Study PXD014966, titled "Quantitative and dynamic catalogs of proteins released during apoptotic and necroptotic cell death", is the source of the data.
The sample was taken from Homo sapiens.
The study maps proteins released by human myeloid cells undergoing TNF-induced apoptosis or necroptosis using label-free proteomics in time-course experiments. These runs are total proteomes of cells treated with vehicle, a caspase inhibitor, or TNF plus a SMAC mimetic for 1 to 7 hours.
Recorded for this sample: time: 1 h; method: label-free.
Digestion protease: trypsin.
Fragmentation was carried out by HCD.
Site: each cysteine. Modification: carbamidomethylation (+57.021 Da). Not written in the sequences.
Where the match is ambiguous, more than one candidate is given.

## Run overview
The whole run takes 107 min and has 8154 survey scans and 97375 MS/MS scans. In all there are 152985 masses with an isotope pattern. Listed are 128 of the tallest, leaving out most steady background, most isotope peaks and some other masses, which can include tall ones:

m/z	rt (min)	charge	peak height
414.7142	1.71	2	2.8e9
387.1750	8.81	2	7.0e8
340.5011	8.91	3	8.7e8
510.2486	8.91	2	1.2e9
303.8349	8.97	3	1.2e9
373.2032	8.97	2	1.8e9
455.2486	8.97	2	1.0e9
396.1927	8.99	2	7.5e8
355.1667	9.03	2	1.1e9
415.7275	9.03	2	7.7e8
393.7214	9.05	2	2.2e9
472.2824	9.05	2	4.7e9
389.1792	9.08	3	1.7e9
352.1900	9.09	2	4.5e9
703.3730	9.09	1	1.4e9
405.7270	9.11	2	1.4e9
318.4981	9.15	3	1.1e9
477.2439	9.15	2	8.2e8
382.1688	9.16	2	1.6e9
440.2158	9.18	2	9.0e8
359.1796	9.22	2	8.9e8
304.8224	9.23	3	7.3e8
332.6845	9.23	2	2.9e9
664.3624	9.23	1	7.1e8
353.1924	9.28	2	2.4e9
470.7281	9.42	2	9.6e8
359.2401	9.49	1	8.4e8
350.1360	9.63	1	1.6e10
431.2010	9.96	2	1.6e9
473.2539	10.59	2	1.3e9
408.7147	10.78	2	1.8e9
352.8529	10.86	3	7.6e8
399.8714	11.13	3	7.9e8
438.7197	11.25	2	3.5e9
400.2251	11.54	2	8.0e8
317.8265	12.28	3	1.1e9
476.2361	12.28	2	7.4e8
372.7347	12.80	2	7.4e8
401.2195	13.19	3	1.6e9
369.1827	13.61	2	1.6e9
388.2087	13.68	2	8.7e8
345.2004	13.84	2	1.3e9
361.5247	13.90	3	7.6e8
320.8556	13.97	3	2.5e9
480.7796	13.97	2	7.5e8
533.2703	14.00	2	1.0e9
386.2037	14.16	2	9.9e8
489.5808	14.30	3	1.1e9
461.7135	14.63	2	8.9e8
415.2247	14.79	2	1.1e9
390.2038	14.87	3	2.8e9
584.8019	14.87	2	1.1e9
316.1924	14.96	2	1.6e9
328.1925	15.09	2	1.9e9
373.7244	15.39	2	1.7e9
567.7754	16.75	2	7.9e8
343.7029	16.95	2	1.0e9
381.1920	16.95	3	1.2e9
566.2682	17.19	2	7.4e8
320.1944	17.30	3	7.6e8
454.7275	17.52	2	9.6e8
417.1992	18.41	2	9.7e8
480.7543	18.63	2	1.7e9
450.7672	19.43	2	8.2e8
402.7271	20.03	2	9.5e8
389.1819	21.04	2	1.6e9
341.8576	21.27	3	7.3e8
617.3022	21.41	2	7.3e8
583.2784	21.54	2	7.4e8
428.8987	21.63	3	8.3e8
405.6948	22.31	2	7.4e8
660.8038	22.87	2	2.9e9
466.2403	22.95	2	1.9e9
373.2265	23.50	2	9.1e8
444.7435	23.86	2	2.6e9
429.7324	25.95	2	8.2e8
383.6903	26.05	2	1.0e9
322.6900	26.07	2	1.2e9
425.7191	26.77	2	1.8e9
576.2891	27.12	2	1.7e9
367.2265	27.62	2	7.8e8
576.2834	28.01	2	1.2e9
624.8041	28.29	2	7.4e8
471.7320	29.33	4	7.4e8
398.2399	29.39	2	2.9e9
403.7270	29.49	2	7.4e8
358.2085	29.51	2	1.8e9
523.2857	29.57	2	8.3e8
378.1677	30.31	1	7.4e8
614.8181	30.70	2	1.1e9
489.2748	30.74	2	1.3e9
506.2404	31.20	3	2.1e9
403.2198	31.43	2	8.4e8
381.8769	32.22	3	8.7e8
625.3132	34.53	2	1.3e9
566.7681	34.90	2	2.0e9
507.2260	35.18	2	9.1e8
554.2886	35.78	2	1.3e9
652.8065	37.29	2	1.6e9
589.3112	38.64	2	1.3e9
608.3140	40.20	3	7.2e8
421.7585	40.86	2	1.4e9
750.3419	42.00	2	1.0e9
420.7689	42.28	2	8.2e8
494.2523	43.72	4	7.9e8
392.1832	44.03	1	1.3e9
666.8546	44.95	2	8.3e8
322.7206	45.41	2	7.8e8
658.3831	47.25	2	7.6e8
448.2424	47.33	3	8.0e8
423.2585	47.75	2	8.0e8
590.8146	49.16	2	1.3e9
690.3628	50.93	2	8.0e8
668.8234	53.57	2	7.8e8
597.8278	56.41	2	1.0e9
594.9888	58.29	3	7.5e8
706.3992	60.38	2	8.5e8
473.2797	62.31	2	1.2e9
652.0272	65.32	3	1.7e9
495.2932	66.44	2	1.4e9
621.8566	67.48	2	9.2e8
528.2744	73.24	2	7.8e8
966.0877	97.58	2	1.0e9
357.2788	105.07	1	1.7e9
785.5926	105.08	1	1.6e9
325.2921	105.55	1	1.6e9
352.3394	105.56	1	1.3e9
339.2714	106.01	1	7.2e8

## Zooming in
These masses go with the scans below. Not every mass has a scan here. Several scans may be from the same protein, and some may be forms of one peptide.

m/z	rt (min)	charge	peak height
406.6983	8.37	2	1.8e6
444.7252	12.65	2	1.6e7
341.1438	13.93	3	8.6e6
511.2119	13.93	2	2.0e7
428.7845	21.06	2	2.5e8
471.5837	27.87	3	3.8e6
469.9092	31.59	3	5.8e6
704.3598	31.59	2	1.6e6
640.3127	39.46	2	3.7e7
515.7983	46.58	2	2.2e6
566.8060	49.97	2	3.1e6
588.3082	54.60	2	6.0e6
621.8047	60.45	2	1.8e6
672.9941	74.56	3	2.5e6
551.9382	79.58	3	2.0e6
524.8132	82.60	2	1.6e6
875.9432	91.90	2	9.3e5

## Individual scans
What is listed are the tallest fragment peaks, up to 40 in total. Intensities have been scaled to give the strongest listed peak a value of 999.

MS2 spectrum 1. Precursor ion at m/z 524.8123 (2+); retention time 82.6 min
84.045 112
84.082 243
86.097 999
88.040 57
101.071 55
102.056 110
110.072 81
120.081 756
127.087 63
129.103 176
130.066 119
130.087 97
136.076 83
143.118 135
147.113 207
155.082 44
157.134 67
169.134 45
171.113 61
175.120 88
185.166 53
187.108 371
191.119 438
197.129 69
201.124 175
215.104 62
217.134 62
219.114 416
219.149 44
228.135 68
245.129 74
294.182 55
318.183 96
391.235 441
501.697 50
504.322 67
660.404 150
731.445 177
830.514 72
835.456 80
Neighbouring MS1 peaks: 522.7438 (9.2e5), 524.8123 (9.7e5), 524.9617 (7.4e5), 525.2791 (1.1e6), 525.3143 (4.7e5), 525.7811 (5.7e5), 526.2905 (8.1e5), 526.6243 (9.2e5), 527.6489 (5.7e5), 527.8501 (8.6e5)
Fragment annotation: 147.113 -> y1+ +K, 294.182 -> y2+ +F, 391.235 -> y3+ +P, 504.322 -> y4+ +L, 660.404 -> y6+ +GV, 731.445 -> y7+ +A, 830.514 -> y8+ +V, 219.114 -> b2+ +AF, 318.183 -> b3+ +V, 129.103 -> y1-H2O+, 130.087 -> y1-NH3+, 191.119 -> a2+, 143.118 -> int(VA-CO), 171.113 -> int(VA), 217.134 -> int(PF-CO), 228.135 -> int(VAG), 245.129 -> int(PF), 84.082 -> imm K-NH3, 86.097 -> imm L/I, 120.081 -> imm F
Top candidate: AFVAGVLPFK (99%)

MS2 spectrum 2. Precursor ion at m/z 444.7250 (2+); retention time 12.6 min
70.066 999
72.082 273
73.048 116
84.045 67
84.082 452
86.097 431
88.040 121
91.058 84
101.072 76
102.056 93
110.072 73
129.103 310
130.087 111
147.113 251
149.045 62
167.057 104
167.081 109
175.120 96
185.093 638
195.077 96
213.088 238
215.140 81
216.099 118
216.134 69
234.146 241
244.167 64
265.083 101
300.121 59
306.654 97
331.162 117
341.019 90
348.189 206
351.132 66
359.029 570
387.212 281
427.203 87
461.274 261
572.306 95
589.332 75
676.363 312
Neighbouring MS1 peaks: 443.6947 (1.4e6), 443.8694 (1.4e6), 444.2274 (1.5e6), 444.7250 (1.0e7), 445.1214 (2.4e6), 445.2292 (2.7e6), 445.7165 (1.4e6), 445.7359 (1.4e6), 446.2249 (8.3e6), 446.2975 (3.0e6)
Fragment annotation: 147.113 -> y1+ +K, 234.146 -> y2+ +S, 348.189 -> y3+ +N, 461.274 -> y4+ +L, 589.332 -> y5+ +Q, 676.363 -> y6+ +S, 387.212 -> y7++ +P, 213.088 -> b2+ +DP, 300.121 -> b3+ +S, 129.103 -> y1-H2O+, 130.087 -> y1-NH3+, 216.134 -> y2-H2O+, 331.162 -> y3-NH3+, 572.306 -> y5-NH3+, 195.077 -> b2-H2O+, 88.040 -> a1+, 185.093 -> a2+, 216.099 -> int(SQ), 70.066 -> imm P, 84.045 -> imm Q-NH3, 84.082 -> imm K-NH3, 86.097 -> imm L/I, 101.072 -> imm Q
Top candidate: DPSQLNSK (99%)

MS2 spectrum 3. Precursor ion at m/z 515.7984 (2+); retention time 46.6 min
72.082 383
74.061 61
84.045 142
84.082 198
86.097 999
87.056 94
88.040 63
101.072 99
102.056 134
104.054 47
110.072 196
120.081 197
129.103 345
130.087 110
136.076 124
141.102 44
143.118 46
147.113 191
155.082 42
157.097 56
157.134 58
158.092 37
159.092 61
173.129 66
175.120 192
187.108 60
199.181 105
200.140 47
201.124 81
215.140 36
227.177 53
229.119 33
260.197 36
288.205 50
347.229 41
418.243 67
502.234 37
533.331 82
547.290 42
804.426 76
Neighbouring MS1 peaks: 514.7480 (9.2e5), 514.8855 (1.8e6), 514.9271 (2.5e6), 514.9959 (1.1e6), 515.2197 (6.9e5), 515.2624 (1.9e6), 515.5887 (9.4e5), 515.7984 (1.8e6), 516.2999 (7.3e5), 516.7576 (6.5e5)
Fragment annotation: 147.113 -> y1+ +K, 260.197 -> y2+ +L, 347.229 -> y3+ +S, 533.331 -> y5+ +SV, 157.097 -> b2+ +GV, 130.087 -> y1-NH3+, 129.103 -> a2+, 173.129 -> int(IS-CO), 187.108 -> int(SV), 201.124 -> int(IS), 72.082 -> imm V, 84.082 -> imm K-NH3, 86.097 -> imm L/I, 87.056 -> imm N
Top candidate: GVNNISVSLK (99%)

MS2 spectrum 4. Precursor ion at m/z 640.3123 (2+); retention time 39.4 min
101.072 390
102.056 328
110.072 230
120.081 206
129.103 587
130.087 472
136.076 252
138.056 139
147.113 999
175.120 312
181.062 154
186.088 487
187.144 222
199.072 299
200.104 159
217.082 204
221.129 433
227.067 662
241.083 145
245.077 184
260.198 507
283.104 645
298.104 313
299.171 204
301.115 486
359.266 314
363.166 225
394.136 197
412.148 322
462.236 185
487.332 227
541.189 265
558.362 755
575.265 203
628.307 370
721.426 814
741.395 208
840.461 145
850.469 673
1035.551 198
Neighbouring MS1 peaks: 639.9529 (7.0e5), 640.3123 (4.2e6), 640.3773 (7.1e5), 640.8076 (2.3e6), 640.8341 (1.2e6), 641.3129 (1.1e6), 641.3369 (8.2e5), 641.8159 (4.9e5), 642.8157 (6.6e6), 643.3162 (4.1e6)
Fragment annotation: 147.113 -> y1+ +K, 260.198 -> y2+ +I, 359.266 -> y3+ +V, 558.362 -> y5+ +AQ, 721.426 -> y6+ +Y, 850.469 -> y7+ +E, 1035.551 -> y9+ +GQ, 245.077 -> b2+ +ED, 129.103 -> y1-H2O+, 130.087 -> y1-NH3+, 227.067 -> b2-H2O+, 412.148 -> b4-H2O+, 541.189 -> b5-H2O+, 102.056 -> a1+, 217.082 -> a2+, 186.088 -> int(GQ), 200.104 -> int(AQ), 299.171 -> int(AQV), 301.115 -> int(DGQ), 363.166 -> int(YAQ), 462.236 -> int(YAQV), 101.072 -> imm Q, 136.076 -> imm Y
Top candidate: EDGQEYAQVIK (99%)

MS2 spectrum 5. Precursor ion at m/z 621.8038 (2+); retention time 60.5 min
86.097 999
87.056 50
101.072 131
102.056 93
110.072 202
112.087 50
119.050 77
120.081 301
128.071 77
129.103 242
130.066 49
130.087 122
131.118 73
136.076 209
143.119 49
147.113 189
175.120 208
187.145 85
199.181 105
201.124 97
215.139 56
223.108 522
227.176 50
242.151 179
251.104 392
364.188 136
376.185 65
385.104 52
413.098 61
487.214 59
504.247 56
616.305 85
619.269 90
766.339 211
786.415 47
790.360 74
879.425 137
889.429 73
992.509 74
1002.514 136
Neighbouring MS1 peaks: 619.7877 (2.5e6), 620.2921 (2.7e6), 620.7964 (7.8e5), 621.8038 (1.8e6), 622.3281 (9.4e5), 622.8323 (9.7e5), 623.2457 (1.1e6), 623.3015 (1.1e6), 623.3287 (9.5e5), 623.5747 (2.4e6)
Fragment annotation: 147.113 -> y1+ +K, 376.185 -> y3+ +ND, 504.247 -> y4+ +Q, 619.269 -> y5+ +D, 766.339 -> y6+ +F, 879.425 -> y7+ +L, 992.509 -> y8+ +L, 251.104 -> b2+ +SY, 364.188 -> b3+ +L, 129.103 -> y1-H2O+, 130.087 -> y1-NH3+, 487.214 -> y4-NH3+, 223.108 -> a2+, 199.181 -> int(LL-CO), 227.176 -> int(LL), 86.097 -> imm L/I, 87.056 -> imm N, 101.072 -> imm Q, 120.081 -> imm F, 136.076 -> imm Y
Top candidate: SYLLFDQNDK (99%)

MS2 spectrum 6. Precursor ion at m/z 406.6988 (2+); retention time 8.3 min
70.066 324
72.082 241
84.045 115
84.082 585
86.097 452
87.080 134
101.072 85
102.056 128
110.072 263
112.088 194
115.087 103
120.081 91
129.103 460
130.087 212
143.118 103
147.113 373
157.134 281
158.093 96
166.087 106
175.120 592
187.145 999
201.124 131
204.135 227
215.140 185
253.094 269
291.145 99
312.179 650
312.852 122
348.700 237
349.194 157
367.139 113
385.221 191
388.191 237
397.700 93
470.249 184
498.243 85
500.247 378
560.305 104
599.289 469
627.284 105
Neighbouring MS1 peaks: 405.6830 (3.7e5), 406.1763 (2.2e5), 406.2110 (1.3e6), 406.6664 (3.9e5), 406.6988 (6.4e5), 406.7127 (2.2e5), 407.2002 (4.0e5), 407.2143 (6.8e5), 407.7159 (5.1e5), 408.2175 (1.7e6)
Fragment annotation: 147.113 -> y1+ +K, 204.135 -> y2+ +G, 560.305 -> y5+ +NIE, 253.094 -> b2+ +DH, 367.139 -> b3+ +N, 129.103 -> y1-H2O+, 130.087 -> y1-NH3+, 84.045 -> imm E-H2O, 84.082 -> imm K-NH3, 86.097 -> imm L/I, 102.056 -> imm E, 110.072 -> imm H
Top candidate: DHNIEGK (95%)

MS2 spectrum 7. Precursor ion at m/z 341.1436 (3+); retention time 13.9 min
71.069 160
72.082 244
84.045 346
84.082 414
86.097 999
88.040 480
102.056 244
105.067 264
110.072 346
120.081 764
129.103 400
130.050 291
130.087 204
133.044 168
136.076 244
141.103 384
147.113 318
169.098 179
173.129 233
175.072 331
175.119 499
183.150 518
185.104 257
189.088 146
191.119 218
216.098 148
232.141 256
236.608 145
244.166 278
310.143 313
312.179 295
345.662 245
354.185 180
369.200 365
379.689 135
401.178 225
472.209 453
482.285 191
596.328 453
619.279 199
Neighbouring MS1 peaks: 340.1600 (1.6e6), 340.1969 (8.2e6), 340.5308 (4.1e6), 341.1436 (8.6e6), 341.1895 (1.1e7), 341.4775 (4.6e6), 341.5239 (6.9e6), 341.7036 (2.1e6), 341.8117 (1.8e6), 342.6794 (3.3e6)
Fragment annotation: 175.119 -> y1+ +R, 312.179 -> y2+ +H, 472.209 -> y3+ +C, 236.608 -> y3++, 619.279 -> y4+ +F, 310.143 -> y4++, 345.662 -> y5++ +A, 401.178 -> y6-H2O++, 88.040 -> a1+, 175.072 -> a2+, 84.045 -> imm E-H2O, 102.056 -> imm E, 110.072 -> imm H, 120.081 -> imm F, 133.044 -> imm C(cam)
Top candidate: DSEAFCHR (99%)

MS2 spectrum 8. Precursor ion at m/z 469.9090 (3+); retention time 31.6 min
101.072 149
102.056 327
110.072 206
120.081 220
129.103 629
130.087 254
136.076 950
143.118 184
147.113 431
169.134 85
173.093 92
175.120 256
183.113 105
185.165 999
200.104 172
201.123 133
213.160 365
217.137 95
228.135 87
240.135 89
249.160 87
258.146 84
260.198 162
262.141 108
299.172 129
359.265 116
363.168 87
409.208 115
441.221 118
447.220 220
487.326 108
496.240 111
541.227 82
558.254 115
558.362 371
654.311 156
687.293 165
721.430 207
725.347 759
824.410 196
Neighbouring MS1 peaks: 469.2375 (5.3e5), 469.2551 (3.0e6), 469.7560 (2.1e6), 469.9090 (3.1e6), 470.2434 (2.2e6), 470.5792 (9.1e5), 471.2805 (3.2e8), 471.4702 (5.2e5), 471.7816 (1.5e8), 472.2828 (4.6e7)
Compared with scan 4, the neutral mass is about 128.10 Da heavier. Recurring here: scan 4's y1+, y2+, y3+, y5+ and y6+.
Fragment annotation: 147.113 -> y1+ +K, 260.198 -> y2+ +I, 359.265 -> y3+ +V, 487.326 -> y4+ +Q, 558.362 -> y5+ +A, 721.430 -> y6+ +Y, 258.146 -> b2+ +KE, 558.254 -> b5+ +DGQ, 687.293 -> b6+ +E, 129.103 -> y1-H2O+, 130.087 -> y1-NH3+, 240.135 -> b2-H2O+, 541.227 -> b5-NH3+, 299.172 -> int(AQV), 363.168 -> int(YAQ), 101.072 -> imm Q, 102.056 -> imm E, 136.076 -> imm Y
Top candidate: KEDGQEYAQVIK (99%)

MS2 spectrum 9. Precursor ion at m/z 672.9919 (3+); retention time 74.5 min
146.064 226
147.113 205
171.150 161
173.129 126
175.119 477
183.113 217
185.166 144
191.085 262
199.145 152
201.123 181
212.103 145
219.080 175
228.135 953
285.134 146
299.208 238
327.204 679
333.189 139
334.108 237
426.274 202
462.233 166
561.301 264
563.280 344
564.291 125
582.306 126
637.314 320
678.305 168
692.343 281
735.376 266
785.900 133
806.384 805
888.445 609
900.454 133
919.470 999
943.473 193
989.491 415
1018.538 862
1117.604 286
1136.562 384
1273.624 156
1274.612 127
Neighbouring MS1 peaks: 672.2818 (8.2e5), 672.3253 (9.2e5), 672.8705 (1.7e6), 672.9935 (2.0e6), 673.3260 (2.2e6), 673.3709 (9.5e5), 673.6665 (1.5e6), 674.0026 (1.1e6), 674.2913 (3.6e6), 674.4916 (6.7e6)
Fragment annotation: 175.119 -> y1+ +R, 563.280 -> y5+, 678.305 -> y6+ +D, 888.445 -> y8+ +PL, 989.491 -> y9+ +T, 1136.562 -> y10+ +F, 1273.624 -> y11+ +H, 637.314 -> y11++, 735.376 -> y13++ +PV, 785.900 -> y14++ +T, 943.473 -> y17++ +SDL, 219.080 -> b2+ +MS, 334.108 -> b3+ +D, 191.085 -> a2+, 582.306 -> int(PVHFT)
Top candidate: MSDLTPVHFTPLDSSVDR (99%)

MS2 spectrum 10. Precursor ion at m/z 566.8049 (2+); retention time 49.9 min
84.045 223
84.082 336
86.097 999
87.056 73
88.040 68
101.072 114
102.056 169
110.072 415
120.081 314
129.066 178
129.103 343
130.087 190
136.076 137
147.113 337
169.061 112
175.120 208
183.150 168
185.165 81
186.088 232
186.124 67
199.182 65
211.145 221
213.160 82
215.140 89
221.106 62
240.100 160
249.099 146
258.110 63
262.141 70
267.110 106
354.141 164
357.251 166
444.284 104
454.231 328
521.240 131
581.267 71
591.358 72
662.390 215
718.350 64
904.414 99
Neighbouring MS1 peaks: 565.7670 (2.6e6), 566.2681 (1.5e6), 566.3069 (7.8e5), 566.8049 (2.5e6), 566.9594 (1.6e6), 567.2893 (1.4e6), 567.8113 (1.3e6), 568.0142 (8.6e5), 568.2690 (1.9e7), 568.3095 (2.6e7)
Fragment annotation: 147.113 -> y1+ +K, 357.251 -> y3+ +PL, 444.284 -> y4+ +S, 591.358 -> y5+ +F, 662.390 -> y6+ +A, 258.110 -> b2+ +EQ, 129.103 -> y1-H2O+, 130.087 -> y1-NH3+, 240.100 -> b2-H2O+, 354.141 -> b3-H2O+, 102.056 -> a1+, 183.150 -> int(PL-CO), 211.145 -> int(PL), 84.045 -> imm E-H2O, 84.082 -> imm K-NH3, 86.097 -> imm L/I, 87.056 -> imm N, 101.072 -> imm Q, 120.081 -> imm F
Top candidate: EQNVAFSPLK (99%)

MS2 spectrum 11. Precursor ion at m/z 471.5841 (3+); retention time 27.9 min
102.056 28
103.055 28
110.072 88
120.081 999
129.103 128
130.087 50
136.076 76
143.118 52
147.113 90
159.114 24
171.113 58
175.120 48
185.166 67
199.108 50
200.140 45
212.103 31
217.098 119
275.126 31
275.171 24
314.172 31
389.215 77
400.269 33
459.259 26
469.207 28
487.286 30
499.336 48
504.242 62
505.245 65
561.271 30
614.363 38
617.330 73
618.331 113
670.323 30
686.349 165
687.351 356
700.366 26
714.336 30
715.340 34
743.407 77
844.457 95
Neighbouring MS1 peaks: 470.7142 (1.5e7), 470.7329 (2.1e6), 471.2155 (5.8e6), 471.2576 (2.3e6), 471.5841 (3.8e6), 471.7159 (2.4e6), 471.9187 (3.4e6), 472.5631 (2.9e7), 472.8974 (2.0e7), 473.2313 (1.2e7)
Fragment annotation: 147.113 -> y1+ +K, 487.286 -> b4+, 129.103 -> y1-H2O+, 130.087 -> y1-NH3+, 185.166 -> a2+, 110.072 -> imm H, 136.076 -> imm Y
Top candidate: LVHHILQDM[+15.9949]YK (60%)

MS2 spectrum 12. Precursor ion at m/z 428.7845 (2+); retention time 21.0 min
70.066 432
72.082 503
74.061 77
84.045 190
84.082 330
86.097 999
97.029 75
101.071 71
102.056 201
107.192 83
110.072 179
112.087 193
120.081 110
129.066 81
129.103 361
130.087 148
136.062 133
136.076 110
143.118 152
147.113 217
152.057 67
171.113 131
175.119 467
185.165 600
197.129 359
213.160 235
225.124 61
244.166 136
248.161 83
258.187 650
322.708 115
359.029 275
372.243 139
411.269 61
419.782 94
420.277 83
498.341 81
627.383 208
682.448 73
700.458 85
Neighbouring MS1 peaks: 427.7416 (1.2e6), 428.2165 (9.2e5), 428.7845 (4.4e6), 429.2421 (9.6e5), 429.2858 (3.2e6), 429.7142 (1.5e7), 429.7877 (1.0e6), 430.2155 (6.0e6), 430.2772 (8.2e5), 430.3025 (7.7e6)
Fragment annotation: nothing assigned
Top candidate: no reliable match

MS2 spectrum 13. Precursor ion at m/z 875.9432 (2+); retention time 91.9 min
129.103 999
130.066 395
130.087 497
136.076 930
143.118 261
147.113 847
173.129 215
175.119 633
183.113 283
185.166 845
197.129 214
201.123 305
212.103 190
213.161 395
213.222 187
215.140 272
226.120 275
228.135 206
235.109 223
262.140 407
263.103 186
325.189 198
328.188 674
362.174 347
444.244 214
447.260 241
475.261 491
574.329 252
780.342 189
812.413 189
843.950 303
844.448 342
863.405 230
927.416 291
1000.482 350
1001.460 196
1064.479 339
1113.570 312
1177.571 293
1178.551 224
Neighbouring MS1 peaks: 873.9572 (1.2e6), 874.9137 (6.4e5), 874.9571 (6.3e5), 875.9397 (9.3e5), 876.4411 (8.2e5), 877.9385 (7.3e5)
Fragment annotation: 147.113 -> y1+ +K, 262.140 -> y2+ +D, 780.342 -> y6+, 927.416 -> y7+ +F, 1064.479 -> y8+ +H, 1177.571 -> y9+ +I, 213.161 -> b2+ +LV, 328.188 -> b3+ +D, 475.261 -> b4+ +F, 574.329 -> b5+ +V, 129.103 -> y1-H2O+, 130.087 -> y1-NH3+, 1000.482 -> y8-CH4SO+, 1113.570 -> y9-CH4SO+, 185.166 -> a2+, 447.260 -> a4+, 843.950 -> p-CH4SO++, 362.174 -> int(VDF), 844.448 -> p-CH4SO++ isotope
Top candidate: LVDFVIHFM[+15.9949]EEIDK (99%)

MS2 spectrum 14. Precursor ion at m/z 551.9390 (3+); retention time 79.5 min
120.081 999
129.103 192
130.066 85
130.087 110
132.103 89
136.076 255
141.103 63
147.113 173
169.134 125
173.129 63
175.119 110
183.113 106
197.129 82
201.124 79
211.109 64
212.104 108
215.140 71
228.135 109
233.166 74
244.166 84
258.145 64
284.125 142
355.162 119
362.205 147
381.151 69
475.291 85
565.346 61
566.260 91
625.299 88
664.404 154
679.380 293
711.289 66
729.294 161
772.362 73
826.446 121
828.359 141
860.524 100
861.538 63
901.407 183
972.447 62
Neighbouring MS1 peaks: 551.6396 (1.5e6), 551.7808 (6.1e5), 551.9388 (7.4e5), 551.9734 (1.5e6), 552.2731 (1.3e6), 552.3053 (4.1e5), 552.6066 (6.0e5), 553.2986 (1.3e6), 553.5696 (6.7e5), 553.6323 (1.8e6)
Fragment annotation: 147.113 -> y1+ +K, 362.205 -> y3+ +SQ, 475.291 -> y4+ +L, 679.380 -> y6+ +GF, 826.446 -> y7+ +F, 381.151 -> b3+ +NEH, 729.294 -> b6+ +FSN, 828.359 -> b7+ +V, 129.103 -> y1-H2O+, 130.087 -> y1-NH3+, 258.145 -> y2-NH3+, 711.289 -> b6-H2O+, 173.129 -> int(LS-CO), 183.113 -> int(LS-H2O), 201.124 -> int(LS), 120.081 -> imm F
Top candidate: NEHFSNVFGFLSQK (99%)

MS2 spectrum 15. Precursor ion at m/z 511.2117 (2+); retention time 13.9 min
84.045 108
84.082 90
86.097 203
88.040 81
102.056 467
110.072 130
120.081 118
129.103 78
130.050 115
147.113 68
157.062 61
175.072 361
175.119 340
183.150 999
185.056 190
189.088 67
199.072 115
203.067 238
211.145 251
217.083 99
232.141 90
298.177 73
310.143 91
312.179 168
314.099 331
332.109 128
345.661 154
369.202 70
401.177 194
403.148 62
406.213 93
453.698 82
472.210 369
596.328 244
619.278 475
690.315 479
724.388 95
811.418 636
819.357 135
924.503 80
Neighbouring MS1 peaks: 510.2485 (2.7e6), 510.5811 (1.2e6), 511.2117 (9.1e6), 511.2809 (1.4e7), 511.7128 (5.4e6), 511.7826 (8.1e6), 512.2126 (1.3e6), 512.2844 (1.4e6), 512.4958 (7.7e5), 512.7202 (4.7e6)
The same neutral mass as scan 7, at another charge and at about the same time. The peaks in common include scan 7's y1+, y2+, y3+, y4+, y4++ and y5++.
Fragment annotation: 175.119 -> y1+ +R, 312.179 -> y2+ +H, 472.210 -> y3+ +C, 619.278 -> y4+ +F, 310.143 -> y4++, 690.315 -> y5+ +A, 345.661 -> y5++, 819.357 -> y6+ +E, 453.698 -> y7++ +S, 203.067 -> b2+ +DS, 332.109 -> b3+ +E, 403.148 -> b4+ +A, 401.177 -> y6-H2O++, 185.056 -> b2-H2O+, 314.099 -> b3-H2O+, 88.040 -> a1+, 175.072 -> a2+, 189.088 -> int(SE-CO), 199.072 -> int(SE-H2O), 217.083 -> int(SE), 84.045 -> imm E-H2O, 102.056 -> imm E, 110.072 -> imm H, 120.081 -> imm F
Top candidate: DSEAFCHR (99%)

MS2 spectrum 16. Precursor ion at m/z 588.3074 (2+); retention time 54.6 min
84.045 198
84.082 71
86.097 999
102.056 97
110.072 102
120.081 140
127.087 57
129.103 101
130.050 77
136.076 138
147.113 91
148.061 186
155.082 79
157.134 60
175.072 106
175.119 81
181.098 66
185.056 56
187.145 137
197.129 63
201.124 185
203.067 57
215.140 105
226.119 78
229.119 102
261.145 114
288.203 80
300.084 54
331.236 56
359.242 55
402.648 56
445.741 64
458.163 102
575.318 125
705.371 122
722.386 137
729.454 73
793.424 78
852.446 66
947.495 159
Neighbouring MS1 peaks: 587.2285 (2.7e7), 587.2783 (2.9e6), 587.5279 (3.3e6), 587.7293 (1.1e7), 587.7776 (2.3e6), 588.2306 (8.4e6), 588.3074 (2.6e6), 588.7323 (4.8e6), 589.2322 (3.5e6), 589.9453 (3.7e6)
Fragment annotation: 175.119 -> y1+ +R, 288.203 -> y2+ +I, 359.242 -> y3+ +A, 575.318 -> y5+ +TD, 722.386 -> y6+ +F, 793.424 -> y7+ +A, 445.741 -> y8++ +P, 947.495 -> y9+ +G, 229.119 -> b2+ +VE, 201.124 -> a2+, 127.087 -> int(GP-CO), 155.082 -> int(GP), 226.119 -> int(GPA), 84.045 -> imm E-H2O, 86.097 -> imm L/I, 102.056 -> imm E, 120.081 -> imm F
Top candidate: VEGPAFTDAIR (99%)

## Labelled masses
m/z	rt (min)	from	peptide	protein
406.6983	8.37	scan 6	DHNIEGK	PLAA
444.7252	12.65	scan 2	DPSQLNSK	THUMPD1
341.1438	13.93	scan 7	DSEAFCHR	CRTAP
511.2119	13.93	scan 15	DSEAFCHR	CRTAP
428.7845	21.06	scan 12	unknown	-
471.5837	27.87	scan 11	LVHHILQDM[+15.9949]YK (uncertain)	THUMPD1, if the peptide is right
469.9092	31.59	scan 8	KEDGQEYAQVIK	EIF1AX (or a close relative)
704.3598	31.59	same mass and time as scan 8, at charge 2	KEDGQEYAQVIK	EIF1AX (or a close relative)
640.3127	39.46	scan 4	EDGQEYAQVIK	EIF1AX (or a close relative)
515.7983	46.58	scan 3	GVNNISVSLK	NAV1
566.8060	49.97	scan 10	EQNVAFSPLK	DPYD
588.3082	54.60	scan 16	VEGPAFTDAIR	NIBAN2
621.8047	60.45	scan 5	SYLLFDQNDK	CRTAP
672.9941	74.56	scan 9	MSDLTPVHFTPLDSSVDR	NOSIP
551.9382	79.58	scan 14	NEHFSNVFGFLSQK	VPS33B
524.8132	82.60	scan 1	AFVAGVLPFK	RTCA
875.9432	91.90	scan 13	LVDFVIHFM[+15.9949]EEIDK	ARPC4

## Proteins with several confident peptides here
- Scans 4 and 8: 2 peptides of Eukaryotic translation initiation factor 1A, X-chromosomal (EIF1AX, P47813). These scans cover residues 29-40 of its 144 residues. Each could also come from a close relative.
- Scans 5, 7 and 15: 2 peptides of Cartilage-associated protein (CRTAP, O75718). These scans cover residues 79-86 and 320-329 of its 401 residues.